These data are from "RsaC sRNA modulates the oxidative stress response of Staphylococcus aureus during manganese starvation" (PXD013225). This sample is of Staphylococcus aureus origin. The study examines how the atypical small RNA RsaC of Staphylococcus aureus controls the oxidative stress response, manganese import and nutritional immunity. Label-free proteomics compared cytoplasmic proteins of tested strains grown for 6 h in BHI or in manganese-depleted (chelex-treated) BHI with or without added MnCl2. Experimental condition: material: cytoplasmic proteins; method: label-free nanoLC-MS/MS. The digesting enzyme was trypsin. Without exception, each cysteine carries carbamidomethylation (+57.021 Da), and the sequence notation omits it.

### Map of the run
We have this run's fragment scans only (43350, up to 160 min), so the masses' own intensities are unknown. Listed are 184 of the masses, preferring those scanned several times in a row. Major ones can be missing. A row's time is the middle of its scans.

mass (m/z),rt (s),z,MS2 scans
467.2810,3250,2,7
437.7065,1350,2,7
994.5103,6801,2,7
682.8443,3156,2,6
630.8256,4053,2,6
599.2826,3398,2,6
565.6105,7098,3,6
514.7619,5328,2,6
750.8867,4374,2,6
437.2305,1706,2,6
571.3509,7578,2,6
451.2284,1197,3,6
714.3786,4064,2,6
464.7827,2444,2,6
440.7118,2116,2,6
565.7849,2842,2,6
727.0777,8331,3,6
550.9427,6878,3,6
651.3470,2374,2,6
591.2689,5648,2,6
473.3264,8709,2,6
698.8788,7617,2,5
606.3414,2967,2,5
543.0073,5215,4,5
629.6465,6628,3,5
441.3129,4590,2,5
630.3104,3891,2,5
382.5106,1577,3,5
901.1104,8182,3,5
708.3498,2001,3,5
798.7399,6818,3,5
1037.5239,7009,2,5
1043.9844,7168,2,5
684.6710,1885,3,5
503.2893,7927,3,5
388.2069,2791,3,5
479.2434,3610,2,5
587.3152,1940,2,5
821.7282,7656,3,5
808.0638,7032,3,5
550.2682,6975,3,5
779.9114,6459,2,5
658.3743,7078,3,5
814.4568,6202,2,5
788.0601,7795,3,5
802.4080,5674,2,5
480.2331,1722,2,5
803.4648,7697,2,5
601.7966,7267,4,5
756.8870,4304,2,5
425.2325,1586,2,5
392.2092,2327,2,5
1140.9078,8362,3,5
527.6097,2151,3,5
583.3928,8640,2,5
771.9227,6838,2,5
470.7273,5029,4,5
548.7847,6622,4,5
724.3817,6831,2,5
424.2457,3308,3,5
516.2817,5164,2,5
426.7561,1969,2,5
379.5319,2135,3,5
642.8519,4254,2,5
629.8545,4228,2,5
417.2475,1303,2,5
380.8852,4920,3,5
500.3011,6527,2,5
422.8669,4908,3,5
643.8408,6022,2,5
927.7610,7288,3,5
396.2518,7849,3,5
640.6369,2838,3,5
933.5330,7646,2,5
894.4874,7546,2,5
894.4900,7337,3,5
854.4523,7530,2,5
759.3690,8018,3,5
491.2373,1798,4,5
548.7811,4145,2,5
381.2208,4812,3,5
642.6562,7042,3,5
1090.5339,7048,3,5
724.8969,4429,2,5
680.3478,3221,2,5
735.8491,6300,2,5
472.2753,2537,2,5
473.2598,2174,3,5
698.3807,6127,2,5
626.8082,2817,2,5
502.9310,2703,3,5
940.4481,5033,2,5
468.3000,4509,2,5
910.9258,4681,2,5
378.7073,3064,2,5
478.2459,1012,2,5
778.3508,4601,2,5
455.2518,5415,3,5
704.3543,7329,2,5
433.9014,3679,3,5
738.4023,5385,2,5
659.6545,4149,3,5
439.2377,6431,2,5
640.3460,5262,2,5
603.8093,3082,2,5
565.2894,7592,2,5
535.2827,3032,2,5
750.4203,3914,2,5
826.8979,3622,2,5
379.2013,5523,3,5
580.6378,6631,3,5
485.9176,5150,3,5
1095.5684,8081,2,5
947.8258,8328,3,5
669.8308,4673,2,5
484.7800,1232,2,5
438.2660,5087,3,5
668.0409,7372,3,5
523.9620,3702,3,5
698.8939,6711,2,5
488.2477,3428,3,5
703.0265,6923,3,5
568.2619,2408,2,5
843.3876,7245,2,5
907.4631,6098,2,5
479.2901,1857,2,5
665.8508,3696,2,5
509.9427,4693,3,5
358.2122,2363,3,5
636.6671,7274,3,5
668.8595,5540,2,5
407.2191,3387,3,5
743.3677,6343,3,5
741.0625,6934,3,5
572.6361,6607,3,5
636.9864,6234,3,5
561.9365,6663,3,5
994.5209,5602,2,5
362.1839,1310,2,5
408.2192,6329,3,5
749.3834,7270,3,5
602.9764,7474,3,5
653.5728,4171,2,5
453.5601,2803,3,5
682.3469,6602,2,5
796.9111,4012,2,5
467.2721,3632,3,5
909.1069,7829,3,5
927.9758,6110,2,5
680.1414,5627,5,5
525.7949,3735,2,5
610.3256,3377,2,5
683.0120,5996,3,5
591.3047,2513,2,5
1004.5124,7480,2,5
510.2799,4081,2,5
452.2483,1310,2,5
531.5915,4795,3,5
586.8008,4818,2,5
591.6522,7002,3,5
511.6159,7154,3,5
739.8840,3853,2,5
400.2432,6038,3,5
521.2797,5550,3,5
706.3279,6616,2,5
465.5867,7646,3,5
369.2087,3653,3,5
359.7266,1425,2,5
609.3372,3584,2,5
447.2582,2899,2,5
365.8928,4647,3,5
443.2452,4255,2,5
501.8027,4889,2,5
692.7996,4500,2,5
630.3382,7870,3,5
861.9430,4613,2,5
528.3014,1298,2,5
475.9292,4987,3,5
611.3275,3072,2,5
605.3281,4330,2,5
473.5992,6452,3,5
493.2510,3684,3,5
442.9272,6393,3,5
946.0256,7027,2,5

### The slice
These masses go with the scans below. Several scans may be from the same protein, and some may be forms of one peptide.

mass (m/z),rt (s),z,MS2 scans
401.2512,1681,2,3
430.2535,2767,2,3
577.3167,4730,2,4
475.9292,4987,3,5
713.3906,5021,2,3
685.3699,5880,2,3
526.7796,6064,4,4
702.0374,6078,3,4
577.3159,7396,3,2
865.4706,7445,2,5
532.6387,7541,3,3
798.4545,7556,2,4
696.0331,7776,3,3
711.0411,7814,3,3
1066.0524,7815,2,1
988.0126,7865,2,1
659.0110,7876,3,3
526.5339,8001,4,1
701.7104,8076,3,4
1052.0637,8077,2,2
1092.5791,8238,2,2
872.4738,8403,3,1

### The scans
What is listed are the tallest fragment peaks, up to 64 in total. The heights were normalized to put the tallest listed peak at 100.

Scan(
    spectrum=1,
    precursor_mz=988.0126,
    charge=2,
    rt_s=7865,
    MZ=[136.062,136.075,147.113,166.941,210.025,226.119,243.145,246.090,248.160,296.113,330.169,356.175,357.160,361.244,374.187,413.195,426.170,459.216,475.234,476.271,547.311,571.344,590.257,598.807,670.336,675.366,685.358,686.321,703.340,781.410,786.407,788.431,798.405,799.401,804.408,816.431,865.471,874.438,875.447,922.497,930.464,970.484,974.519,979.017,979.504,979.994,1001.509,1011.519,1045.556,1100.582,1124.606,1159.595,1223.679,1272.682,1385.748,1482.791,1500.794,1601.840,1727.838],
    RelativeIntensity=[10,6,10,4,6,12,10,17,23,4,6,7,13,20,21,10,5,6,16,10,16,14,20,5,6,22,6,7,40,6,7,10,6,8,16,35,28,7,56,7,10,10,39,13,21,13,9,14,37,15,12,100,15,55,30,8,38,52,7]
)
Explained peaks: 147.113 (y1 +K) | 248.160 (y2 +T) | 361.244 (y3 +L) | 476.271 (y4 +D) | 547.311 (y5 +A) | 675.366 (y6 +Q) | 804.408 (y7 +E) | 875.447 (y8 +A) | 974.519 (y9 +V) | 1045.556 (y10 +A) | 1159.595 (y11 +N) | 1272.682 (y12 +I) | 1385.748 (y13 +L) | 1500.794 (y14 +D) | 1601.840 (y15 +T) | 865.471 (y16 2+ +K) | 922.497 (y17 2+ +N) | 246.090 (b2 +MN) | 374.187 (b3 +K) | 475.234 (b4 +T) | 590.257 (b5 +D) | 703.340 (b6 +L) | 816.431 (b7 +I) | 930.464 (b8 +N) | 1001.509 (b9 +A) | 1100.582 (b10 +V) | 786.407 (y7-H2O) | 1482.791 (y14-H2O) | 356.175 (b3-H2O) | 357.160 (b3-NH3) | 686.321 (b6-NH3) | 799.401 (b7-NH3) | 788.431 (a7) | 979.017 (precursor-H2O 2+) | 979.504 (precursor-NH3 2+) | 243.145 (internal-NK) | 459.216 (internal-NKTD)
Proposed peptides: {"MNKTDLINAVAEQADLTK": "99%"}
Protein: DNA-binding protein HU (hup, Q99U17)

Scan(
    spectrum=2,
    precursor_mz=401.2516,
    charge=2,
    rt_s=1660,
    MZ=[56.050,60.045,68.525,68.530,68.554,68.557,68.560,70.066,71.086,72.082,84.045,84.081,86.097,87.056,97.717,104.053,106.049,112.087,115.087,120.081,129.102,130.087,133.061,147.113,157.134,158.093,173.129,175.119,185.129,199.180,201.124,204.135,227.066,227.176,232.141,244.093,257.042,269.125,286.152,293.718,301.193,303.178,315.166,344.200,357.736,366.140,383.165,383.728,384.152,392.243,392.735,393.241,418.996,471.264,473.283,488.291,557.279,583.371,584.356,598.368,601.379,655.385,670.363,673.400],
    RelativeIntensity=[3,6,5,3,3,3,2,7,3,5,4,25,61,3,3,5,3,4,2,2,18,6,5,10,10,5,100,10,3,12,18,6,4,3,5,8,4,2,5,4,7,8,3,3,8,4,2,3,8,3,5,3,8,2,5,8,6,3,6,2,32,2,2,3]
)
Explained peaks: 147.113 (y1 +K) | 204.135 (y2 +G) | 488.291 (y4 +RQ) | 601.379 (y5 +I) | 301.193 (y5 2+) | 357.736 (y6 2+ +I) | 201.124 (b2 +SI) | 598.368 (b5 +IRQ) | 655.385 (b6 +G) | 129.102 (y1-H2O) | 130.087 (y1-NH3) | 315.166 (y3-NH3) | 471.264 (y4-NH3) | 584.356 (y5-NH3) | 60.045 (a1) | 173.129 (a2) | 392.243 (precursor-H2O 2+) | 392.735 (precursor-NH3 2+) | 199.180 (internal-II-CO) | 227.176 (internal-II) | 84.045 (immonium Q-NH3) | 84.081 (immonium K-NH3) | 86.097 (immonium L/I) | 112.087 (immonium R-NH3)
Proposed peptides: {"SIIRQGK": "99%"}
Protein: Large ribosomal subunit protein bL25 (rplY, Q99WA2)

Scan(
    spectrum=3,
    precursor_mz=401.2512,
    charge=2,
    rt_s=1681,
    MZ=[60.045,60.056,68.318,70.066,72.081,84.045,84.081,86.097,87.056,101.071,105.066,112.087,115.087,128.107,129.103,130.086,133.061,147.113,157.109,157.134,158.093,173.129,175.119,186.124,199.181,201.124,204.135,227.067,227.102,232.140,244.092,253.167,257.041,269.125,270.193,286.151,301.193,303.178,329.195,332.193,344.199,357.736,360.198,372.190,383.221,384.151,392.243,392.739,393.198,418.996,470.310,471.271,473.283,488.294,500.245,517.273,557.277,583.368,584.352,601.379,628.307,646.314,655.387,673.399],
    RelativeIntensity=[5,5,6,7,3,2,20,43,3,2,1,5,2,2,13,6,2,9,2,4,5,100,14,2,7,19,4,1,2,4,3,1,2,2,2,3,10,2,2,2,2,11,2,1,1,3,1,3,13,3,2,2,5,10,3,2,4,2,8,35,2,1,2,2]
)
The same precursor as scan 2 and at about the same time. The peaks in common include scan 2's b2, b6, y1, y2, y4, y5, y5 2+ and y6 2+.
Explained peaks: 147.113 (y1 +K) | 204.135 (y2 +G) | 332.193 (y3 +Q) | 488.294 (y4 +R) | 601.379 (y5 +I) | 301.193 (y5 2+) | 357.736 (y6 2+ +I) | 201.124 (b2 +SI) | 470.310 (b4 +IR) | 655.387 (b6 +QG) | 129.103 (y1-H2O) | 130.086 (y1-NH3) | 186.124 (y2-H2O) | 471.271 (y4-NH3) | 584.352 (y5-NH3) | 60.045 (a1) | 173.129 (a2) | 392.243 (precursor-H2O 2+) | 392.739 (precursor-NH3 2+) | 270.193 (internal-IR) | 84.045 (immonium Q-NH3) | 84.081 (immonium K-NH3) | 86.097 (immonium L/I) | 101.071 (immonium Q) | 112.087 (immonium R-NH3)
Proposed peptides: {"SIIRQGK": "99%"}
Protein: Large ribosomal subunit protein bL25 (rplY, Q99WA2)

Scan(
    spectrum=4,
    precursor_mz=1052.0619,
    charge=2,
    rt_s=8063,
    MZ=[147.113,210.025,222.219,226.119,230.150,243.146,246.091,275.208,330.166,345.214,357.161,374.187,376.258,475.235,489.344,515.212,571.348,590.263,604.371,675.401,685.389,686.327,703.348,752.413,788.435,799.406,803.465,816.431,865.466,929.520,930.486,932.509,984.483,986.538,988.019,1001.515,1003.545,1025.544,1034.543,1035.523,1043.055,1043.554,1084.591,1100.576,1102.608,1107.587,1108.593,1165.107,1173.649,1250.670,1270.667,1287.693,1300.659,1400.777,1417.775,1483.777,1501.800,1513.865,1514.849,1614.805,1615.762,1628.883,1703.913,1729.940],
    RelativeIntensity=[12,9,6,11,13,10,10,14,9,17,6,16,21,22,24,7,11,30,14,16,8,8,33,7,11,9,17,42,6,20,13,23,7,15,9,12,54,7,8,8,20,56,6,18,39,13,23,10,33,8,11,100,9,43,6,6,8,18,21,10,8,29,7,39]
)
Compared with scan 1, this peptide measures about 128.10 Da heavier. The peaks in common include that scan's b3, b4, b5, b6, b7, b9, b10 and y1. Moved by the same mass: that scan's y2 to 376.258 (y3 here), y3 to 489.344 (y4 here), y4 to 604.371 (y5 here), y5 to 675.401 (y6 here), y6 to 803.465 (y7 here).
Explained peaks: 147.113 (y1 +K) | 275.208 (y2 +K) | 376.258 (y3 +T) | 489.344 (y4 +L) | 604.371 (y5 +D) | 675.401 (y6 +A) | 803.465 (y7 +Q) | 932.509 (y8 +E) | 1003.545 (y9 +A) | 1102.608 (y10 +V) | 1173.649 (y11 +A) | 1287.693 (y12 +N) | 1400.777 (y13 +I) | 1513.865 (y14 +L) | 1628.883 (y15 +D) | 1729.940 (y16 +T) | 865.466 (y16 2+) | 929.520 (y17 2+ +K) | 986.538 (y18 2+ +N) | 246.091 (b2 +MN) | 374.187 (b3 +K) | 475.235 (b4 +T) | 590.263 (b5 +D) | 703.348 (b6 +L) | 816.431 (b7 +I) | 1001.515 (b9 +NA) | 1100.576 (b10 +V) | 1300.659 (b12 +AE) | 1270.667 (y12-NH3) | 357.161 (b3-NH3) | 686.327 (b6-NH3) | 799.406 (b7-NH3) | 984.483 (b9-NH3) | 788.435 (a7) | 1043.055 (precursor-H2O 2+) | 1043.554 (precursor-NH3 2+) | 230.150 (internal-KT) | 243.146 (internal-NK) | 330.166 (internal-TDL)
Proposed peptides: {"MNKTDLINAVAEQADLTKK": "99%"}
Protein: DNA-binding protein HU (hup, Q99U17)

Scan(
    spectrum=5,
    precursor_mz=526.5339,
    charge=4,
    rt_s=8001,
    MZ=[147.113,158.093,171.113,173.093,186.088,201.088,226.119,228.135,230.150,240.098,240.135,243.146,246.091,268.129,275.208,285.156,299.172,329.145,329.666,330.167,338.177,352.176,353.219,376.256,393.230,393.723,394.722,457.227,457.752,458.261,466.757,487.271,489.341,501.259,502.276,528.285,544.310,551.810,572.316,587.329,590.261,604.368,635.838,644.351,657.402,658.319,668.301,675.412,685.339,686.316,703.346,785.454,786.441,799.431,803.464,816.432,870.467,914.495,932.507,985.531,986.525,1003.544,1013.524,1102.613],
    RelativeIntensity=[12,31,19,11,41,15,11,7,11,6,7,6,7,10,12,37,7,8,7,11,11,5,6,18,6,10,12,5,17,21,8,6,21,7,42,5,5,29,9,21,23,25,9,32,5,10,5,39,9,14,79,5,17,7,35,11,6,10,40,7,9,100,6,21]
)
Same neutral mass as scan 4, in a different charge state. Recurring here: that scan's y3, y4, y5, y6, y7, y8, y9 and y10.
Explained peaks: 147.113 (y1 +K) | 275.208 (y2 +K) | 376.256 (y3 +T) | 489.341 (y4 +L) | 604.368 (y5 +D) | 675.412 (y6 +A) | 803.464 (y7 +Q) | 932.507 (y8 +E) | 466.757 (y8 2+) | 1003.544 (y9 +A) | 502.276 (y9 2+) | 1102.613 (y10 +V) | 551.810 (y10 2+) | 587.329 (y11 2+ +A) | 644.351 (y12 2+ +N) | 246.091 (b2 +MN) | 590.261 (b5 +KTD) | 703.346 (b6 +L) | 352.176 (b6 2+) | 816.432 (b7 +I) | 501.259 (b9 2+ +NA) | 785.454 (y7-H2O) | 786.441 (y7-NH3) | 393.230 (y7-H2O 2+) | 393.723 (y7-NH3 2+) | 914.495 (y8-H2O) | 457.752 (y8-H2O 2+) | 985.531 (y9-H2O) | 635.838 (y12-NH3 2+) | 457.227 (b4-H2O) | 685.339 (b6-H2O) | 686.316 (b6-NH3) | 158.093 (internal-NA-CO) | 171.113 (internal-AV) | 173.093 (internal-AE-CO) | 186.088 (internal-NA) | 201.088 (internal-AE) | 228.135 (internal-IN) | 230.150 (internal-KT) | 243.146 (internal-NK) | 285.156 (internal-NAV) | 299.172 (internal-INA) | 329.145 (internal-AEQ) | 330.167 (internal-TDL) | 458.261 (internal-KTDL)
Proposed peptides: {"MNKTDLINAVAEQADLTKK": "99%"}
Protein: DNA-binding protein HU (hup, Q99U17)

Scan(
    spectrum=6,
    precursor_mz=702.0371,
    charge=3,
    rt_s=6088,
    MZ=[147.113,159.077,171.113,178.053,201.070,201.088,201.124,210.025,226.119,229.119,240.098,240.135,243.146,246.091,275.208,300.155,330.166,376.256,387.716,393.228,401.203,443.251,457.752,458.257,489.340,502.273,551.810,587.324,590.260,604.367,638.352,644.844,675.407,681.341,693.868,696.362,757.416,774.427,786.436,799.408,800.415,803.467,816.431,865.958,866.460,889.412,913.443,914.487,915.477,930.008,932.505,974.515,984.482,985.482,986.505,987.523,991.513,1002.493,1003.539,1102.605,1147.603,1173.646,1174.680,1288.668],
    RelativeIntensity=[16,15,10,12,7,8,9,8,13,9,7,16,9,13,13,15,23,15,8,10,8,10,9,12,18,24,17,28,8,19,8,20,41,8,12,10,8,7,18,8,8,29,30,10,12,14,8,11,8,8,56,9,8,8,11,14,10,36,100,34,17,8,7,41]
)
Compared with scan 4, this peptide measures about 0.98 Da heavier. The peaks in common include scan 4's y4, y5, y6, y7, y8, y9, y10 and y11. Shifted by that mass, divided by the ion's charge: that scan's b9 to 1002.493, y12 to 1288.668, y16 2+ to 865.958, y17 2+ to 930.008.
Explained peaks: 147.113 (y1 +K) | 275.208 (y2 +K) | 376.256 (y3 +T) | 489.340 (y4 +L) | 604.367 (y5 +D) | 675.407 (y6 +A) | 803.467 (y7 +Q) | 932.505 (y8 +E) | 1003.539 (y9 +A) | 502.273 (y9 2+) | 1102.605 (y10 +V) | 551.810 (y10 2+) | 1173.646 (y11 +A) | 587.324 (y11 2+) | 1288.668 (y12 +N(+0.98)) | 644.844 (y12 2+) | 865.958 (y16 2+) | 930.008 (y17 2+ +K) | 246.091 (b2 +MN) | 590.260 (b5 +KTD) | 816.431 (b7 +LI) | 1002.493 (b9 +N(+0.98)A) | 786.436 (y7-NH3) | 393.228 (y7-H2O 2+) | 914.487 (y8-H2O) | 915.477 (y8-NH3) | 457.752 (y8-H2O 2+) | 986.505 (y9-NH3) | 229.119 (b4-H2O 2+) | 799.408 (b7-NH3) | 913.443 (b8-H2O) | 984.482 (b9-H2O) | 696.362 (precursor-NH3 3+) | 171.113 (internal-AV) | 201.088 (internal-AE) | 243.146 (internal-NK) | 300.155 (internal-IN(+0.98)A) | 330.166 (internal-TDL) | 401.203 (internal-ADLT) | 443.251 (internal-TDLI) | 800.415 (b7-NH3 M+1) | 866.460 (y16 2+ M+1) | 985.482 (b9-H2O M+1)
Proposed peptides: {"MNKTDLIN(+0.98)AVAEQADLTKK": "99%"}
Protein: DNA-binding protein HU (hup, Q99U17)

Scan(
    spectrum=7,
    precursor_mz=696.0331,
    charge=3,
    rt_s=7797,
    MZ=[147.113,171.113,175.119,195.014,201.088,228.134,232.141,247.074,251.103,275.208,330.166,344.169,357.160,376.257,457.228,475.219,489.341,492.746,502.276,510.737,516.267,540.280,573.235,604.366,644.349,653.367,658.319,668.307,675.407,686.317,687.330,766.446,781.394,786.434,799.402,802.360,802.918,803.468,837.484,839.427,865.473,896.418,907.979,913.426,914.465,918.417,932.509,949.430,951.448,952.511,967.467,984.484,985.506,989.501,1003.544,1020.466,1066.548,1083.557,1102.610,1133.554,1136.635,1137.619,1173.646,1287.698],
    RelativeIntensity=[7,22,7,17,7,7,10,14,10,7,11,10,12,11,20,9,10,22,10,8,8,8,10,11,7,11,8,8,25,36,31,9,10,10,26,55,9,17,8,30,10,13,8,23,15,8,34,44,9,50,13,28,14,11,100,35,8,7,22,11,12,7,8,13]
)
Compared with scan 5, this peptide measures about 17.03 Da lighter. Recurring here: scan 5's y5, y6, y7, y8, y9, y9 2+, y10 and y12 2+. Moved by the same mass, divided by the ion's charge: scan 5's b5 to 573.235, b6 to 686.317, b7 to 799.402, b9 2+ to 492.746.
Explained peaks: 147.113 (y1 +K) | 275.208 (y2 +K) | 376.257 (y3 +T) | 489.341 (y4 +L) | 604.366 (y5 +D) | 675.407 (y6 +A) | 803.468 (y7 +Q) | 932.509 (y8 +E) | 1003.544 (y9 +A) | 502.276 (y9 2+) | 1102.610 (y10 +V) | 1173.646 (y11 +A) | 1287.698 (y12 +N) | 644.349 (y12 2+) | 865.473 (y16 2+) | 357.160 (b3 +MN(-17.03)K) | 573.235 (b5 +TD) | 686.317 (b6 +L) | 799.402 (b7 +I) | 457.228 (b8 2+ +N) | 984.484 (b9 +A) | 492.746 (b9 2+) | 1083.557 (b10 +V) | 786.434 (y7-NH3) | 668.307 (b6-H2O) | 781.394 (b7-H2O) | 896.418 (b8-NH3) | 967.467 (b9-NH3) | 171.113 (internal-AV) | 201.088 (internal-AE) | 228.134 (internal-IN) | 330.166 (internal-TDL)
Proposed peptides: {"MN(-17.03)KTDLINAVAEQADLTKK": "75%"}
Protein: DNA-binding protein HU (hup, Q99U17), if the peptide is right

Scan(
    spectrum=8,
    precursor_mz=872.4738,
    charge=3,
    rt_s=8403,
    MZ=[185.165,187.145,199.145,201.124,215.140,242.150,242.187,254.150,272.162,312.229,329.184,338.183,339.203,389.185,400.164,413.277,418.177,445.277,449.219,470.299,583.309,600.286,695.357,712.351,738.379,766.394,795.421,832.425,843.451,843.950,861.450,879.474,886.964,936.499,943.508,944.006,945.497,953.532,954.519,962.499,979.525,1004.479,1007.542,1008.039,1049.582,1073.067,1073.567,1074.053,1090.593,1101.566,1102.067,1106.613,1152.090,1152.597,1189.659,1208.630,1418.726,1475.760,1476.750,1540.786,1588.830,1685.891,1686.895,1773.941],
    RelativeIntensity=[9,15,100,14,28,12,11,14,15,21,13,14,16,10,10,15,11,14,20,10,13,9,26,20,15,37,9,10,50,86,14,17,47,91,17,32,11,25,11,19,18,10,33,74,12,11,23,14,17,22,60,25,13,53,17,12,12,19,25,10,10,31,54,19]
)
Explained peaks: -
Proposed peptides: no peptide assigned
Several fragments fit a peptide of similar m/z: IKPGDTIVEPTSGNTGIGLAFVCAAK [z=3] - 242.187 (b2) | 449.219 (y4) | 695.357 (y6) | 766.394 (y7) | 879.474 (y8) | 936.499 (y9) | 953.532 (b9) | 1049.582 (y10)

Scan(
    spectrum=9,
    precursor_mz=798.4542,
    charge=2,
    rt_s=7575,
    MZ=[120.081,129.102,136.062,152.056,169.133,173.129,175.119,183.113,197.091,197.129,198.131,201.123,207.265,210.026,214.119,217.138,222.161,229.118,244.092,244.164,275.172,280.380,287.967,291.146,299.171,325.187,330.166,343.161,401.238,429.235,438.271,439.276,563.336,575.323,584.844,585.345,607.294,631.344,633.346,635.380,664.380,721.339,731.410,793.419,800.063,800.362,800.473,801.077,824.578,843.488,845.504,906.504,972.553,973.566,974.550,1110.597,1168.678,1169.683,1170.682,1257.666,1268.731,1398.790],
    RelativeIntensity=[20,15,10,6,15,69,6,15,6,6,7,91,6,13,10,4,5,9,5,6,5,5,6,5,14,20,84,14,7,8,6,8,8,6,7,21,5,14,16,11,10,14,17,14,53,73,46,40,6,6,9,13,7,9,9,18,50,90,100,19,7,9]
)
Explained peaks: 275.172 (y3 +GAK) | 631.344 (y7) | 843.488 (y9 +LV) | 201.123 (b2 +TV) | 330.166 (b3 +E) | 429.235 (b4 +V) | 129.102 (y1-H2O) | 183.113 (b2-H2O) | 173.129 (a2) | 401.238 (a4) | 299.171 (internal-AVGA) | 325.187 (internal-PVQ) | 438.271 (internal-PVQL)
Proposed peptides: {"TVEVPVQLVGEAVGAK": "90%"}
Protein: Large ribosomal subunit protein bL25 (rplY, Q99WA2)

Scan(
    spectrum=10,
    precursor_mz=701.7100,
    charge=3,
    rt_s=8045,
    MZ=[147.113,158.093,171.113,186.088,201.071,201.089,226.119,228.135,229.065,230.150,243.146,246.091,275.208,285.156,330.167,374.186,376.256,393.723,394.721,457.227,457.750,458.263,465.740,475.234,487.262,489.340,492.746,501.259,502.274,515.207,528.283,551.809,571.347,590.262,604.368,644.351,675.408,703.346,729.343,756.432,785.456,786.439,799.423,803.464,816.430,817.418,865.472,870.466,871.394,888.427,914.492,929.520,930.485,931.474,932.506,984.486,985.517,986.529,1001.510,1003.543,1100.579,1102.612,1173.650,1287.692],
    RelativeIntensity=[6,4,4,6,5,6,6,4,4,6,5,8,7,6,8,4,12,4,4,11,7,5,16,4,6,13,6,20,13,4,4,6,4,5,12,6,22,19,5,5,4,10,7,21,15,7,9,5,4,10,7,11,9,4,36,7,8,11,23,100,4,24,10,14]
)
Same neutral mass as scan 4, at another charge and at about the same time. The peaks in common include scan 4's y7, y8, y9, y10, y11, y12, y16 2+ and y17 2+.
Explained peaks: 147.113 (y1 +K) | 275.208 (y2 +K) | 376.256 (y3 +T) | 489.340 (y4 +L) | 604.368 (y5 +D) | 675.408 (y6 +A) | 803.464 (y7 +Q) | 932.506 (y8 +E) | 1003.543 (y9 +A) | 502.274 (y9 2+) | 1102.612 (y10 +V) | 551.809 (y10 2+) | 1173.650 (y11 +A) | 1287.692 (y12 +N) | 644.351 (y12 2+) | 865.472 (y16 2+) | 929.520 (y17 2+ +K) | 246.091 (b2 +MN) | 374.186 (b3 +K) | 475.234 (b4 +T) | 590.262 (b5 +D) | 703.346 (b6 +L) | 816.430 (b7 +I) | 465.740 (b8 2+ +N) | 1001.510 (b9 +A) | 501.259 (b9 2+) | 1100.579 (b10 +V) | 785.456 (y7-H2O) | 786.439 (y7-NH3) | 393.723 (y7-NH3 2+) | 914.492 (y8-H2O) | 457.750 (y8-H2O 2+) | 229.065 (b2-NH3) | 457.227 (b4-H2O) | 984.486 (b9-NH3) | 492.746 (b9-NH3 2+) | 158.093 (internal-NA-CO) | 171.113 (internal-AV) | 186.088 (internal-NA) | 201.089 (internal-AE) | 228.135 (internal-IN) | 230.150 (internal-KT) | 243.146 (internal-NK) | 285.156 (internal-NAV) | 330.167 (internal-TDL) | 458.263 (internal-KTDL)
Proposed peptides: {"MNKTDLINAVAEQADLTKK": "99%"}
Protein: DNA-binding protein HU (hup, Q99U17)

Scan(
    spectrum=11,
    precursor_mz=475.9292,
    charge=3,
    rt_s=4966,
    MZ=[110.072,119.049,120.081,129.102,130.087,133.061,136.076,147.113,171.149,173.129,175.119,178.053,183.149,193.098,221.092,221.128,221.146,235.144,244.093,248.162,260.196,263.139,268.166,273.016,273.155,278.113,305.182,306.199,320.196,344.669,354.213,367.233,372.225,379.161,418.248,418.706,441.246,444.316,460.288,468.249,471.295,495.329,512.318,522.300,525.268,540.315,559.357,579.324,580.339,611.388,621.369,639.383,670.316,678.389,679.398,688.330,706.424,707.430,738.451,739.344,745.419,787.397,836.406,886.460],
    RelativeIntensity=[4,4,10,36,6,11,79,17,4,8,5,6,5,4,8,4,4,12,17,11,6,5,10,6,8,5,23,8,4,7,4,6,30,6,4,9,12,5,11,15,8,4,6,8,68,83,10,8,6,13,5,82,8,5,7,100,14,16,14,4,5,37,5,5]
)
Explained peaks: 147.113 (y1 +K) | 248.162 (y2 +T) | 305.182 (y3 +G) | 468.249 (y4 +Y) | 525.268 (y5 +G) | 263.139 (y5 2+) | 688.330 (y6 +Y) | 344.669 (y6 2+) | 787.397 (y7 +V) | 886.460 (y8 +V) | 273.155 (b3 +SGK) | 372.225 (b4 +V) | 235.144 (b5 2+ +P) | 540.315 (b6 +A) | 639.383 (b7 +V) | 320.196 (b7 2+) | 738.451 (b8 +V) | 129.102 (y1-H2O) | 130.087 (y1-NH3) | 670.316 (y6-H2O) | 354.213 (b4-H2O) | 522.300 (b6-H2O) | 621.369 (b7-H2O) | 512.318 (a6) | 611.388 (a7) | 193.098 (internal-YG-CO) | 221.092 (internal-YG) | 268.166 (internal-VPA) | 278.113 (internal-GYG) | 367.233 (internal-VPAV) | 379.161 (internal-GYGT) | 136.076 (immonium Y)
Proposed peptides: {"SGKVPAVVYGYGTK": "99%"}
Protein: Large ribosomal subunit protein bL25 (rplY, Q99WA2)

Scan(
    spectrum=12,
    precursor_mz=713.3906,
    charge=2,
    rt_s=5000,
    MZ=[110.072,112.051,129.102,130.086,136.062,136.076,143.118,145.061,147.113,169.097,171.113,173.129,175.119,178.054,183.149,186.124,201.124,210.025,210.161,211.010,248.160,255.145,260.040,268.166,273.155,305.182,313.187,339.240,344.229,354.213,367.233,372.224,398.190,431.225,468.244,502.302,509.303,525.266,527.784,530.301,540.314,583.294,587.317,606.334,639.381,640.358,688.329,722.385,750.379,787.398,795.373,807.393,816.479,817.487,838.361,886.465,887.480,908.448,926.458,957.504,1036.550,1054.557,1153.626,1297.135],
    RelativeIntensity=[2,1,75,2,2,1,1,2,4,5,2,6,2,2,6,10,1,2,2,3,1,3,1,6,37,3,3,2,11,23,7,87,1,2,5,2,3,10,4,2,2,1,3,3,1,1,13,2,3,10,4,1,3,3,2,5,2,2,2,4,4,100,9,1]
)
The same neutral mass as scan 11, at another charge. Shared peaks include that scan's y1, y2, y3, y4, y5, y6, y7 and y8.
Explained peaks: 147.113 (y1 +K) | 248.160 (y2 +T) | 305.182 (y3 +G) | 468.244 (y4 +Y) | 525.266 (y5 +G) | 688.329 (y6 +Y) | 787.398 (y7 +V) | 886.465 (y8 +V) | 957.504 (y9 +A) | 1054.557 (y10 +P) | 527.784 (y10 2+) | 1153.626 (y11 +V) | 145.061 (b2 +SG) | 273.155 (b3 +K) | 372.224 (b4 +V) | 540.314 (b6 +PA) | 639.381 (b7 +V) | 129.102 (y1-H2O) | 130.086 (y1-NH3) | 1036.550 (y10-H2O) | 255.145 (b3-H2O) | 354.213 (b4-H2O) | 344.229 (a4) | 143.118 (internal-AV-CO) | 169.097 (internal-PA) | 171.113 (internal-AV) | 186.124 (internal-GK) | 268.166 (internal-VPA) | 367.233 (internal-VPAV) | 587.317 (internal-PAVVYG) | 136.076 (immonium Y)
Proposed peptides: {"SGKVPAVVYGYGTK": "99%"}
Protein: Large ribosomal subunit protein bL25 (rplY, Q99WA2)

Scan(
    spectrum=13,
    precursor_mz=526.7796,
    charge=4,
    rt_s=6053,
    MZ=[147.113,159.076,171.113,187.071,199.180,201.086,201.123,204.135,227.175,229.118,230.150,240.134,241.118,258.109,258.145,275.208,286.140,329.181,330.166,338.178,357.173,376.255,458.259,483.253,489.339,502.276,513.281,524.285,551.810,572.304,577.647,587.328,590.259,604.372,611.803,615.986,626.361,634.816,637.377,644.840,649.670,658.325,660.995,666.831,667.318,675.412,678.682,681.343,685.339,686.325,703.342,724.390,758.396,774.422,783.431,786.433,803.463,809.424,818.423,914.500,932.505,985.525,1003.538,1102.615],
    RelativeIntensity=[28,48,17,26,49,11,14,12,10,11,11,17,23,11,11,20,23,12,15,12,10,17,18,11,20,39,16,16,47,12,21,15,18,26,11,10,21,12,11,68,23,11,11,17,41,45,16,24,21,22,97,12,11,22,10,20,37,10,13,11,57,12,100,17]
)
The same neutral mass as scan 6, in a different charge state. Recurring here: scan 6's y7, y8, y9, y9 2+, y10, y10 2+, y11 2+ and y12 2+.
Explained peaks: 147.113 (y1 +K) | 275.208 (y2 +K) | 376.255 (y3 +T) | 489.339 (y4 +L) | 604.372 (y5 +D) | 675.412 (y6 +A) | 803.463 (y7 +Q) | 932.505 (y8 +E) | 1003.538 (y9 +A) | 502.276 (y9 2+) | 1102.615 (y10 +V) | 551.810 (y10 2+) | 587.328 (y11 2+ +A) | 644.840 (y12 2+ +N(+0.98)) | 577.647 (y16 3+) | 590.259 (b5) | 703.342 (b6 +L) | 786.433 (y7-NH3) | 914.500 (y8-H2O) | 985.525 (y9-H2O) | 229.118 (b4-H2O 2+) | 685.339 (b6-H2O) | 686.325 (b6-NH3) | 159.076 (internal-N(+0.98)A-CO) | 171.113 (internal-AV) | 187.071 (internal-N(+0.98)A) | 199.180 (internal-LI-CO) | 201.086 (internal-AE) | 227.175 (internal-LI) | 230.150 (internal-KT) | 258.109 (internal-EQ) | 286.140 (internal-N(+0.98)AV) | 330.166 (internal-TDL) | 458.259 (internal-KTDL)
Proposed peptides: {"MNKTDLIN(+0.98)AVAEQADLTKK": "99%"}
Protein: DNA-binding protein HU (hup, Q99U17)

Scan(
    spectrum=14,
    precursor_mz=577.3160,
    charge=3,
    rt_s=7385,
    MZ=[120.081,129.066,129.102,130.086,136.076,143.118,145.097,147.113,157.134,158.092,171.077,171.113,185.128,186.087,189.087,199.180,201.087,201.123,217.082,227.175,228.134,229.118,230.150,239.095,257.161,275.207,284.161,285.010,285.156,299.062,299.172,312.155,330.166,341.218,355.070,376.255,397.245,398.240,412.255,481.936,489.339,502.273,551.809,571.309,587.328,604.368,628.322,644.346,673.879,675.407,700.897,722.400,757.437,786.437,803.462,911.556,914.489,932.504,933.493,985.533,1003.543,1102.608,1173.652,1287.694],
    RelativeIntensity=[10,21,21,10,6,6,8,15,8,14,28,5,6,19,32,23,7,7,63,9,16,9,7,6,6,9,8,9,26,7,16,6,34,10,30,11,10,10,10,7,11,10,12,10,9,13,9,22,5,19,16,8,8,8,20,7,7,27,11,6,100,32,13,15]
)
Compared with scan 5, the neutral mass is about 373.18 Da lighter. Shared peaks include that scan's y7, y8, y9, y9 2+, y10, y10 2+, y11 2+ and y12 2+. Shifted by that mass: scan 5's b5 to 217.082 (b2 here), b6 to 330.166 (b3 here).
Explained peaks: 147.113 (y1 +K) | 275.207 (y2 +K) | 376.255 (y3 +T) | 489.339 (y4 +L) | 604.368 (y5 +D) | 675.407 (y6 +A) | 803.462 (y7 +Q) | 932.504 (y8 +E) | 1003.543 (y9 +A) | 502.273 (y9 2+) | 1102.608 (y10 +V) | 551.809 (y10 2+) | 1173.652 (y11 +A) | 587.328 (y11 2+) | 1287.694 (y12 +N) | 644.346 (y12 2+) | 700.897 (y13 2+ +I) | 757.437 (y14 2+ +L) | 217.082 (b2 +TD) | 330.166 (b3 +L) | 129.102 (y1-H2O) | 130.086 (y1-NH3) | 786.437 (y7-NH3) | 914.489 (y8-H2O) | 985.533 (y9-H2O) | 312.155 (b3-H2O) | 189.087 (a2) | 571.309 (precursor-H2O 3+) | 143.118 (internal-AV-CO) | 158.092 (internal-NA-CO) | 171.113 (internal-AV) | 186.087 (internal-NA) | 199.180 (internal-LI-CO) | 201.087 (internal-AE) | 201.123 (internal-DL-CO) | 227.175 (internal-LI) | 228.134 (internal-IN) | 229.118 (internal-DL) | 230.150 (internal-TK) | 285.156 (internal-NAV) | 299.172 (internal-INA) | 341.218 (internal-LIN) | 398.240 (internal-INAV) | 412.255 (internal-LINA)
Proposed peptides: {"TDLINAVAEQADLTKK": "99%"}
Protein: DNA-binding protein HU (hup, Q99U17)

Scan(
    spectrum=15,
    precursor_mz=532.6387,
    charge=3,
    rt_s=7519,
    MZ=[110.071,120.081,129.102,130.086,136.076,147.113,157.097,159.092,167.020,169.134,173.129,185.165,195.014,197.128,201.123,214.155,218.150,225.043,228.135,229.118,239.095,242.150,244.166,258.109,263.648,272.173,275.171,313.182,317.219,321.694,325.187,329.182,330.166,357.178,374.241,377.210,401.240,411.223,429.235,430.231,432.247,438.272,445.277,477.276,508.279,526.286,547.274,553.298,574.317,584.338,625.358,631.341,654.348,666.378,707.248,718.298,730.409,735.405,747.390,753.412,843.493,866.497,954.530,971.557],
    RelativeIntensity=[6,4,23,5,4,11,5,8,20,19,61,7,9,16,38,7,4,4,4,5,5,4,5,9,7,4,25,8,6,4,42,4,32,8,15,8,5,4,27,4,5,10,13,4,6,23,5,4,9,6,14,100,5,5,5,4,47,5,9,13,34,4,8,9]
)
The same neutral mass as scan 9, at another charge. Shared peaks include scan 9's b2, b3, b4, y3, y7 and y9.
Explained peaks: 147.113 (y1 +K) | 218.150 (y2 +A) | 275.171 (y3 +G) | 374.241 (y4 +V) | 445.277 (y5 +A) | 574.317 (y6 +E) | 631.341 (y7 +G) | 730.409 (y8 +V) | 843.493 (y9 +L) | 971.557 (y10 +Q) | 584.338 (y12 2+ +PV) | 201.123 (b2 +TV) | 330.166 (b3 +E) | 429.235 (b4 +V) | 526.286 (b5 +P) | 625.358 (b6 +V) | 753.412 (b7 +Q) | 866.497 (b8 +L) | 129.102 (y1-H2O) | 130.086 (y1-NH3) | 954.530 (y10-NH3) | 477.276 (y10-H2O 2+) | 411.223 (b4-H2O) | 508.279 (b5-H2O) | 735.405 (b7-H2O) | 173.129 (a2) | 401.240 (a4) | 157.097 (internal-VG) | 169.134 (internal-VP-CO) | 197.128 (internal-VP) | 214.155 (internal-QL-CO) | 228.135 (internal-VQ) | 229.118 (internal-VE) | 242.150 (internal-QL) | 258.109 (internal-GEA) | 325.187 (internal-PVQ) | 357.178 (internal-VGEA) | 438.272 (internal-PVQL)
Proposed peptides: {"TVEVPVQLVGEAVGAK": "99%"}
Protein: Large ribosomal subunit protein bL25 (rplY, Q99WA2)

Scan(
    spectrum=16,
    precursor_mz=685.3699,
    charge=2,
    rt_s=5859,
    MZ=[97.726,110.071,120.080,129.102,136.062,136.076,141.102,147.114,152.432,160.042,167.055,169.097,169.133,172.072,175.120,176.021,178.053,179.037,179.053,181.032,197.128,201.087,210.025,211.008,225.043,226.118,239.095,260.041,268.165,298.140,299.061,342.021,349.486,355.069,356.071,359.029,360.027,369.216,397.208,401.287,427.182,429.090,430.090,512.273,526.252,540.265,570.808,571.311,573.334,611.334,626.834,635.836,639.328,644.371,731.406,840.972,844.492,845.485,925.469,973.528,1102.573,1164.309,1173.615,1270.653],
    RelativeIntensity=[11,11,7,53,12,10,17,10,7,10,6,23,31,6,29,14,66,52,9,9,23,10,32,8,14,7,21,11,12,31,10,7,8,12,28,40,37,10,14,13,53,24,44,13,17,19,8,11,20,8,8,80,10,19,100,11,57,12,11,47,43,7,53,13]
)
Explained peaks: 175.120 (y1 +R) | 401.287 (y3 +II) | 573.334 (y5 +GD) | 644.371 (y6 +A) | 731.406 (y7 +S) | 844.492 (y8 +I) | 973.528 (y9 +E) | 1102.573 (y10 +E) | 1173.615 (y11 +A) | 1270.653 (y12 +P) | 635.836 (y12 2+) | 197.128 (b2 +VP) | 268.165 (b3 +A) | 397.208 (b4 +E) | 526.252 (b5 +E) | 639.328 (b6 +I) | 626.834 (y12-H2O 2+) | 169.133 (a2) | 369.216 (a4) | 141.102 (internal-PA-CO) | 169.097 (internal-PA) | 201.087 (internal-AE) | 298.140 (internal-PAE) | 427.182 (internal-PAEE) | 540.265 (internal-PAEEI)
Proposed peptides: {"VPAEEISAGDIIR": "99%"}
Protein: Iron-sulfur cluster regulator IscR (iscR, A0A2X2K6J6)

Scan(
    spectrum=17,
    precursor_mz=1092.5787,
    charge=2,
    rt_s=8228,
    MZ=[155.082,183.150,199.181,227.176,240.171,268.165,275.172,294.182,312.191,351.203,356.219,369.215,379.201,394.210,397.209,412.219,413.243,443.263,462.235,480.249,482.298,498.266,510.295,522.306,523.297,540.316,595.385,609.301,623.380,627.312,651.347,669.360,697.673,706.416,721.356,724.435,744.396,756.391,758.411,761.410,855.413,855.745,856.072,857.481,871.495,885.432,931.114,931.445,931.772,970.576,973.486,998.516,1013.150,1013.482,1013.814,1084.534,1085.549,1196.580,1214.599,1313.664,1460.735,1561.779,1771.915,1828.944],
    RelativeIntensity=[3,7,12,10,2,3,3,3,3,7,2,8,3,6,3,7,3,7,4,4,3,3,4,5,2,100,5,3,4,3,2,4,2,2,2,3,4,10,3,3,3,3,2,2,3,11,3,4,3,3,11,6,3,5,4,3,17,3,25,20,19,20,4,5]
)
Explained peaks: 275.172 (y2 +QK) | 443.263 (y4 +PA) | 540.316 (y5 +P) | 669.360 (y6 +E) | 756.391 (y7 +S) | 885.432 (y8 +E) | 998.516 (y9 +I) | 1085.549 (y10 +S) | 1214.599 (y11 +E) | 1313.664 (y12 +V) | 1460.735 (y13 +F) | 1561.779 (y14 +T) | 1771.915 (y16 +PI) | 1828.944 (y17 +G) | 227.176 (b2 +LL) | 356.219 (b3 +E) | 413.243 (b4 +G) | 510.295 (b5 +P) | 623.380 (b6 +I) | 724.435 (b7 +T) | 871.495 (b8 +F) | 970.576 (b9 +V) | 651.347 (y6-H2O) | 1196.580 (y11-H2O) | 706.416 (b7-H2O) | 199.181 (a2) | 482.298 (a5) | 595.385 (a6) | 155.082 (internal-GP) | 268.165 (internal-GPI) | 294.182 (internal-PIT-H2O) | 312.191 (internal-PIT) | 369.215 (internal-GPIT) | 394.210 (internal-PPAQ) | 397.209 (internal-LEGP)
Proposed peptides: {"LLEGPITFVESIESEPPAQK": "99%"}
Protein: Iron-sulfur cluster regulator IscR (iscR, A0A2X2K6J6)

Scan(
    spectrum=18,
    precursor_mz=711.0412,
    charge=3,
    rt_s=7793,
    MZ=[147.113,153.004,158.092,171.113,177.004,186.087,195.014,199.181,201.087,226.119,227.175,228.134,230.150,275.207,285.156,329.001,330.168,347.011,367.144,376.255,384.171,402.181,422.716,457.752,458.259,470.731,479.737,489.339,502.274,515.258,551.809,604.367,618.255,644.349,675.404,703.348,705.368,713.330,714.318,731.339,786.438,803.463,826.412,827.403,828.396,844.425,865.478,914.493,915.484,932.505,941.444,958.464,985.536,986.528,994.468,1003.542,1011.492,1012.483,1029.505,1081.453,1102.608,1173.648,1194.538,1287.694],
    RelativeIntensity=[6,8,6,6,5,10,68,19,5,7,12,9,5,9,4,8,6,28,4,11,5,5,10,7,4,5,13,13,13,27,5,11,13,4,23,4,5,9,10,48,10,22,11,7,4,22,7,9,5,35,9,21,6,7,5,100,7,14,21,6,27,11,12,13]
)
Explained peaks: 147.113 (y1 +K) | 275.207 (y2 +K) | 376.255 (y3 +T) | 489.339 (y4 +L) | 604.367 (y5 +D) | 675.404 (y6 +A) | 803.463 (y7 +Q) | 932.505 (y8 +E) | 1003.542 (y9 +A) | 502.274 (y9 2+) | 1102.608 (y10 +V) | 551.809 (y10 2+) | 1173.648 (y11 +A) | 1287.694 (y12 +N) | 644.349 (y12 2+) | 844.425 (b7) | 422.716 (b7 2+) | 958.464 (b8 +N) | 479.737 (b8 2+) | 1029.505 (b9 +A) | 515.258 (b9 2+) | 786.438 (y7-NH3) | 914.493 (y8-H2O) | 915.484 (y8-NH3) | 457.752 (y8-H2O 2+) | 985.536 (y9-H2O) | 826.412 (b7-H2O) | 827.403 (b7-NH3) | 941.444 (b8-NH3) | 470.731 (b8-H2O 2+) | 1011.492 (b9-H2O) | 1012.483 (b9-NH3) | 705.368 (precursor-NH3 3+) | 158.092 (internal-NA-CO) | 171.113 (internal-AV) | 186.087 (internal-NA) | 201.087 (internal-AE) | 230.150 (internal-KT) | 285.156 (internal-VNA) | 330.168 (internal-TDL) | 458.259 (internal-KTDL)
Proposed peptides: {"(+42.01)-MNKTDLVNAVAEQADLTKK": "90%", "(+42.01)-MNKTDVLNAVAEQADLTKK": "10%"}
These differ by one swap of neighbours.
Protein: a variant or close relative of DNA-binding protein HU (hup, Q99U17)

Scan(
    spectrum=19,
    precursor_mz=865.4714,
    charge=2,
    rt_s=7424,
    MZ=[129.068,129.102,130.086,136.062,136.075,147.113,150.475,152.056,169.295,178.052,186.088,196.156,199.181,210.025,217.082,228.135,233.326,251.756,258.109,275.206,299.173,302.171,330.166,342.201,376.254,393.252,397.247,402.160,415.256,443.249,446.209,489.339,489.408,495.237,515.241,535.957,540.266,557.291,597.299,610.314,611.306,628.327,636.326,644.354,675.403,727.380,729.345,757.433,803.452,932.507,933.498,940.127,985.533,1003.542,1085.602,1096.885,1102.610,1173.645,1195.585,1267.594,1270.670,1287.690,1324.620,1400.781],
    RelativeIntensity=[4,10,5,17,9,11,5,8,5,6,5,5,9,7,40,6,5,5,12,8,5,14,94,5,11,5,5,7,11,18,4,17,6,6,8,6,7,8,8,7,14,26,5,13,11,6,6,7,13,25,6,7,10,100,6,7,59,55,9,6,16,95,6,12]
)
The same neutral mass as scan 14, in a different charge state. Shared peaks include that scan's y6, y8, y9, y10, y11, y12, y12 2+ and y14 2+.
Explained peaks: 147.113 (y1 +K) | 275.206 (y2 +K) | 376.254 (y3 +T) | 489.339 (y4 +L) | 675.403 (y6 +AD) | 932.507 (y8 +EQ) | 1003.542 (y9 +A) | 1102.610 (y10 +V) | 1173.645 (y11 +A) | 1287.690 (y12 +N) | 644.354 (y12 2+) | 1400.781 (y13 +I) | 757.433 (y14 2+ +L) | 217.082 (b2 +TD) | 330.166 (b3 +L) | 443.249 (b4 +I) | 557.291 (b5 +N) | 628.327 (b6 +A) | 129.102 (y1-H2O) | 130.086 (y1-NH3) | 985.533 (y9-H2O) | 1270.670 (y12-NH3) | 540.266 (b5-NH3) | 610.314 (b6-H2O) | 611.306 (b6-NH3) | 302.171 (a3) | 415.256 (a4) | 186.088 (internal-NA) | 228.135 (internal-IN) | 258.109 (internal-EQ) | 299.173 (internal-INA) | 342.201 (internal-DLI)
Proposed peptides: {"TDLINAVAEQADLTKK": "99%"}
Protein: DNA-binding protein HU (hup, Q99U17)

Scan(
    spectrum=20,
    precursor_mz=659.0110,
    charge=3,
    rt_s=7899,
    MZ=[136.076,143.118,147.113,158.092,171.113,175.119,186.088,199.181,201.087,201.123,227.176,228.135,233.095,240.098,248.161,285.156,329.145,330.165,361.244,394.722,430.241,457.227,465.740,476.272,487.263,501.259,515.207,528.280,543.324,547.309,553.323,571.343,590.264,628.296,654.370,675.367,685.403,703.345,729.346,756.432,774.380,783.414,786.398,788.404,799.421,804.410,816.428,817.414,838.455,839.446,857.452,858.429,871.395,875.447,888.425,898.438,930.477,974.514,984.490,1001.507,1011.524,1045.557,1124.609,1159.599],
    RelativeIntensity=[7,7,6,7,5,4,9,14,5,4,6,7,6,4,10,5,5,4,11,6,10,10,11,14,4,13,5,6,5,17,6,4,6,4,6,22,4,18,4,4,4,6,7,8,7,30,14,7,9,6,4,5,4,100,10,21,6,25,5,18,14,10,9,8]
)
The same neutral mass as scan 1, in a different charge state. Shared peaks include scan 1's y4, y5, y6, y7, y8, y9, y10 and y11.
Explained peaks: 147.113 (y1 +K) | 248.161 (y2 +T) | 361.244 (y3 +L) | 476.272 (y4 +D) | 547.309 (y5 +A) | 675.367 (y6 +Q) | 804.410 (y7 +E) | 875.447 (y8 +A) | 974.514 (y9 +V) | 1045.557 (y10 +A) | 1159.599 (y11 +N) | 590.264 (b5) | 703.345 (b6 +L) | 816.428 (b7 +I) | 930.477 (b8 +N) | 465.740 (b8 2+) | 1001.507 (b9 +A) | 501.259 (b9 2+) | 786.398 (y7-H2O) | 858.429 (y8-NH3) | 457.227 (b4-H2O) | 984.490 (b9-NH3) | 143.118 (internal-AV-CO) | 158.092 (internal-NA-CO) | 171.113 (internal-AV) | 186.088 (internal-NA) | 199.181 (internal-LI-CO) | 201.087 (internal-AE) | 227.176 (internal-LI) | 228.135 (internal-IN) | 285.156 (internal-NAV) | 329.145 (internal-AEQ) | 330.165 (internal-TDL)
Proposed peptides: {"MNKTDLINAVAEQADLTK": "99%"}
Protein: DNA-binding protein HU (hup, Q99U17)

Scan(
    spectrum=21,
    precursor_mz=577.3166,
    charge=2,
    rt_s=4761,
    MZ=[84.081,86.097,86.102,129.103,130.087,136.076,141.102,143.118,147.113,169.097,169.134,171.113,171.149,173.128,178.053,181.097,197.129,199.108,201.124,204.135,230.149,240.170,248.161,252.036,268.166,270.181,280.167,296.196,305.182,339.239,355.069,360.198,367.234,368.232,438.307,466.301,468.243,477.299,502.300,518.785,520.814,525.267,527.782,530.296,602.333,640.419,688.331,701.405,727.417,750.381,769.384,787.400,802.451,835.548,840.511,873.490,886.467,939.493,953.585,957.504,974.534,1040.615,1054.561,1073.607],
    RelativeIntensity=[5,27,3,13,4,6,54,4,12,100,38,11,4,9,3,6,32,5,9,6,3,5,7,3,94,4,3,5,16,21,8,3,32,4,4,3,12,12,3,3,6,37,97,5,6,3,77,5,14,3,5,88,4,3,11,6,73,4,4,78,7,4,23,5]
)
Compared with scan 11, the neutral mass is about 272.15 Da lighter. Shared peaks include scan 11's y1, y2, y3, y4, y5, y6, y7 and y8. Moved by the same mass: scan 11's b6 to 268.166 (b3 here), b7 to 367.234 (b4 here), b8 to 466.301 (b5 here).
Explained peaks: 147.113 (y1 +K) | 248.161 (y2 +T) | 305.182 (y3 +G) | 468.243 (y4 +Y) | 525.267 (y5 +G) | 688.331 (y6 +Y) | 787.400 (y7 +V) | 886.467 (y8 +V) | 957.504 (y9 +A) | 1054.561 (y10 +P) | 527.782 (y10 2+) | 197.129 (b2 +VP) | 268.166 (b3 +A) | 367.234 (b4 +V) | 466.301 (b5 +V) | 129.103 (y1-H2O) | 130.087 (y1-NH3) | 230.149 (y2-H2O) | 769.384 (y7-H2O) | 939.493 (y9-H2O) | 169.134 (a2) | 240.170 (a3) | 339.239 (a4) | 438.307 (a5) | 141.102 (internal-PA-CO) | 143.118 (internal-AV-CO) | 169.097 (internal-PA) | 171.113 (internal-AV) | 270.181 (internal-AVV) | 530.296 (internal-PAVVY) | 84.081 (immonium K-NH3) | 136.076 (immonium Y)
Proposed peptides: {"VPAVVYGYGTK": "99%"}
Protein: Large ribosomal subunit protein bL25 (rplY, Q99WA2)

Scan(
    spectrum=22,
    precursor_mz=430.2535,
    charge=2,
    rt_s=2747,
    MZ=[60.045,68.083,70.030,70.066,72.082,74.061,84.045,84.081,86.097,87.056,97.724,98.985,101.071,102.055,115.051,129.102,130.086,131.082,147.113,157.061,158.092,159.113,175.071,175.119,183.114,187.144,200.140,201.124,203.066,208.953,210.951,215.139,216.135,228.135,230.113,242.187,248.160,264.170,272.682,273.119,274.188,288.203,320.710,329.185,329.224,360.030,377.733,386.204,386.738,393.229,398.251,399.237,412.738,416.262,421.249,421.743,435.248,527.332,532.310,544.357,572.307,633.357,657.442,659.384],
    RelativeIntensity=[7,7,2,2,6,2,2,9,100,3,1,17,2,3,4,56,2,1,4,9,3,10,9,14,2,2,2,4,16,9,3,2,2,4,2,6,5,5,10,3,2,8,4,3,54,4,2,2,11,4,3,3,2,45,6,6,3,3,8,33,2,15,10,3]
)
Explained peaks: 175.119 (y1 +R) | 288.203 (y2 +L) | 416.262 (y3 +Q) | 544.357 (y4 +K) | 272.682 (y4 2+) | 657.442 (y5 +L) | 329.224 (y5 2+) | 386.738 (y6 2+ +D) | 203.066 (b2 +SD) | 572.307 (b5 +LKQ) | 158.092 (y1-NH3) | 398.251 (y3-H2O) | 399.237 (y3-NH3) | 527.332 (y4-NH3) | 264.170 (y4-NH3 2+) | 320.710 (y5-NH3 2+) | 377.733 (y6-H2O 2+) | 60.045 (a1) | 175.071 (a2) | 421.249 (precursor-H2O 2+) | 421.743 (precursor-NH3 2+) | 242.187 (internal-LK) | 84.045 (immonium Q-NH3) | 84.081 (immonium K-NH3) | 86.097 (immonium L/I) | 101.071 (immonium Q)
Proposed peptides: {"SDLKQLR": "99%"}
Protein: Large ribosomal subunit protein bL25 (rplY, Q99WA2)

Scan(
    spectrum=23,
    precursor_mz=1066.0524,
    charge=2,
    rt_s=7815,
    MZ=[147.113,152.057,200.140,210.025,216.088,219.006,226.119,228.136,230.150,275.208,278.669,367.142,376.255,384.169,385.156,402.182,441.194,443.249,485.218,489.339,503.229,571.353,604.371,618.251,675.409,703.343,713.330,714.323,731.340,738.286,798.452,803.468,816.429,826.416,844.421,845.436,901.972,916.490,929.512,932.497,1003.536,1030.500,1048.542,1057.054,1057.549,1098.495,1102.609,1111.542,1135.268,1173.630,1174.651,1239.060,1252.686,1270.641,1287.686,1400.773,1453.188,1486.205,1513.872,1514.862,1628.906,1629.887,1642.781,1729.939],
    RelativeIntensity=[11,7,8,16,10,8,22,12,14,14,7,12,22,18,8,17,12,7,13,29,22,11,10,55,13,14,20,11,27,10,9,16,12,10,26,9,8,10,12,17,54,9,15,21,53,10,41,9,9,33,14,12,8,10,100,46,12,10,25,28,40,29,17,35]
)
Explained peaks: 147.113 (y1 +K) | 275.208 (y2 +K) | 376.255 (y3 +T) | 489.339 (y4 +L) | 604.371 (y5 +D) | 675.409 (y6 +A) | 803.468 (y7 +Q) | 932.497 (y8 +E) | 1003.536 (y9 +A) | 1102.609 (y10 +V) | 1173.630 (y11 +A) | 1287.686 (y12 +N) | 1400.773 (y13 +L) | 731.340 (b6) | 844.421 (b7 +L) | 1642.781 (b15) | 1270.641 (y12-NH3) | 713.330 (b6-H2O) | 714.323 (b6-NH3) | 826.416 (b7-H2O) | 1111.542 (b10-NH3) | 703.343 (a6) | 816.429 (a7) | 1057.054 (precursor-H2O 2+) | 1057.549 (precursor-NH3 2+) | 200.140 (internal-LN-CO) | 228.136 (internal-LN) | 230.150 (internal-KT)
Proposed peptides: {"(+42.01)-MNKTDVLNAVAEQADLTKK": "35%", "(+42.01)-MNKTDLVNAVAEQADLTKK": "30%", "MNK(+42.01)TDLVNAVAEQADLTKK": "5%"}

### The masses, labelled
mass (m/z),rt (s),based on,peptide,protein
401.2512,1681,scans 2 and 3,SIIRQGK,rplY
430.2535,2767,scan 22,SDLKQLR,rplY
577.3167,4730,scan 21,VPAVVYGYGTK,rplY
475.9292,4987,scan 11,SGKVPAVVYGYGTK,rplY
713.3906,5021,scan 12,SGKVPAVVYGYGTK,rplY
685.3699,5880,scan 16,VPAEEISAGDIIR,iscR
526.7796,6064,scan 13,MNKTDLIN(+0.98)AVAEQADLTKK,hup
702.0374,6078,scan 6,MNKTDLIN(+0.98)AVAEQADLTKK,hup
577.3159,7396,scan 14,TDLINAVAEQADLTKK,hup
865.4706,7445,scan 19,TDLINAVAEQADLTKK,hup
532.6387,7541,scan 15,TVEVPVQLVGEAVGAK,rplY
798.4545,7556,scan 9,TVEVPVQLVGEAVGAK,rplY
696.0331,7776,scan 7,MN(-17.03)KTDLINAVAEQADLTKK (uncertain),"hup, if the peptide is right"
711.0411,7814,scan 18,(+42.01)-MNKTDLVNAVAEQADLTKK,a variant or close relative of hup
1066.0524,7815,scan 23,(+42.01)-MNKTDVLNAVAEQADLTKK (only a guess),-
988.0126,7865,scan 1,MNKTDLINAVAEQADLTK,hup
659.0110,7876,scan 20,MNKTDLINAVAEQADLTK,hup
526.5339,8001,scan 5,MNKTDLINAVAEQADLTKK,hup
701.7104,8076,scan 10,MNKTDLINAVAEQADLTKK,hup
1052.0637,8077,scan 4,MNKTDLINAVAEQADLTKK,hup
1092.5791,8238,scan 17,LLEGPITFVESIESEPPAQK,iscR
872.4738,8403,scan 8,unassigned,-

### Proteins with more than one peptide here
- Scans 1, 4, 5, 6, 10, 13, 14, 18, 19 and 20: 4 peptides of DNA-binding protein HU (hup, Q99U17) or of its close relatives. Scan 7 may belong here too.
- Scans 2, 3, 9, 11, 12, 15, 21 and 22: 5 peptides of Large ribosomal subunit protein bL25 (rplY, Q99WA2). These scans cover residues 6-12, 16-22, 24-37 and 101-116 of its 217 residues.
- Scans 16 and 17: 2 peptides of Iron-sulfur cluster regulator IscR (iscR, A0A2X2K6J6). These scans cover residues 69-101 of its 143 residues.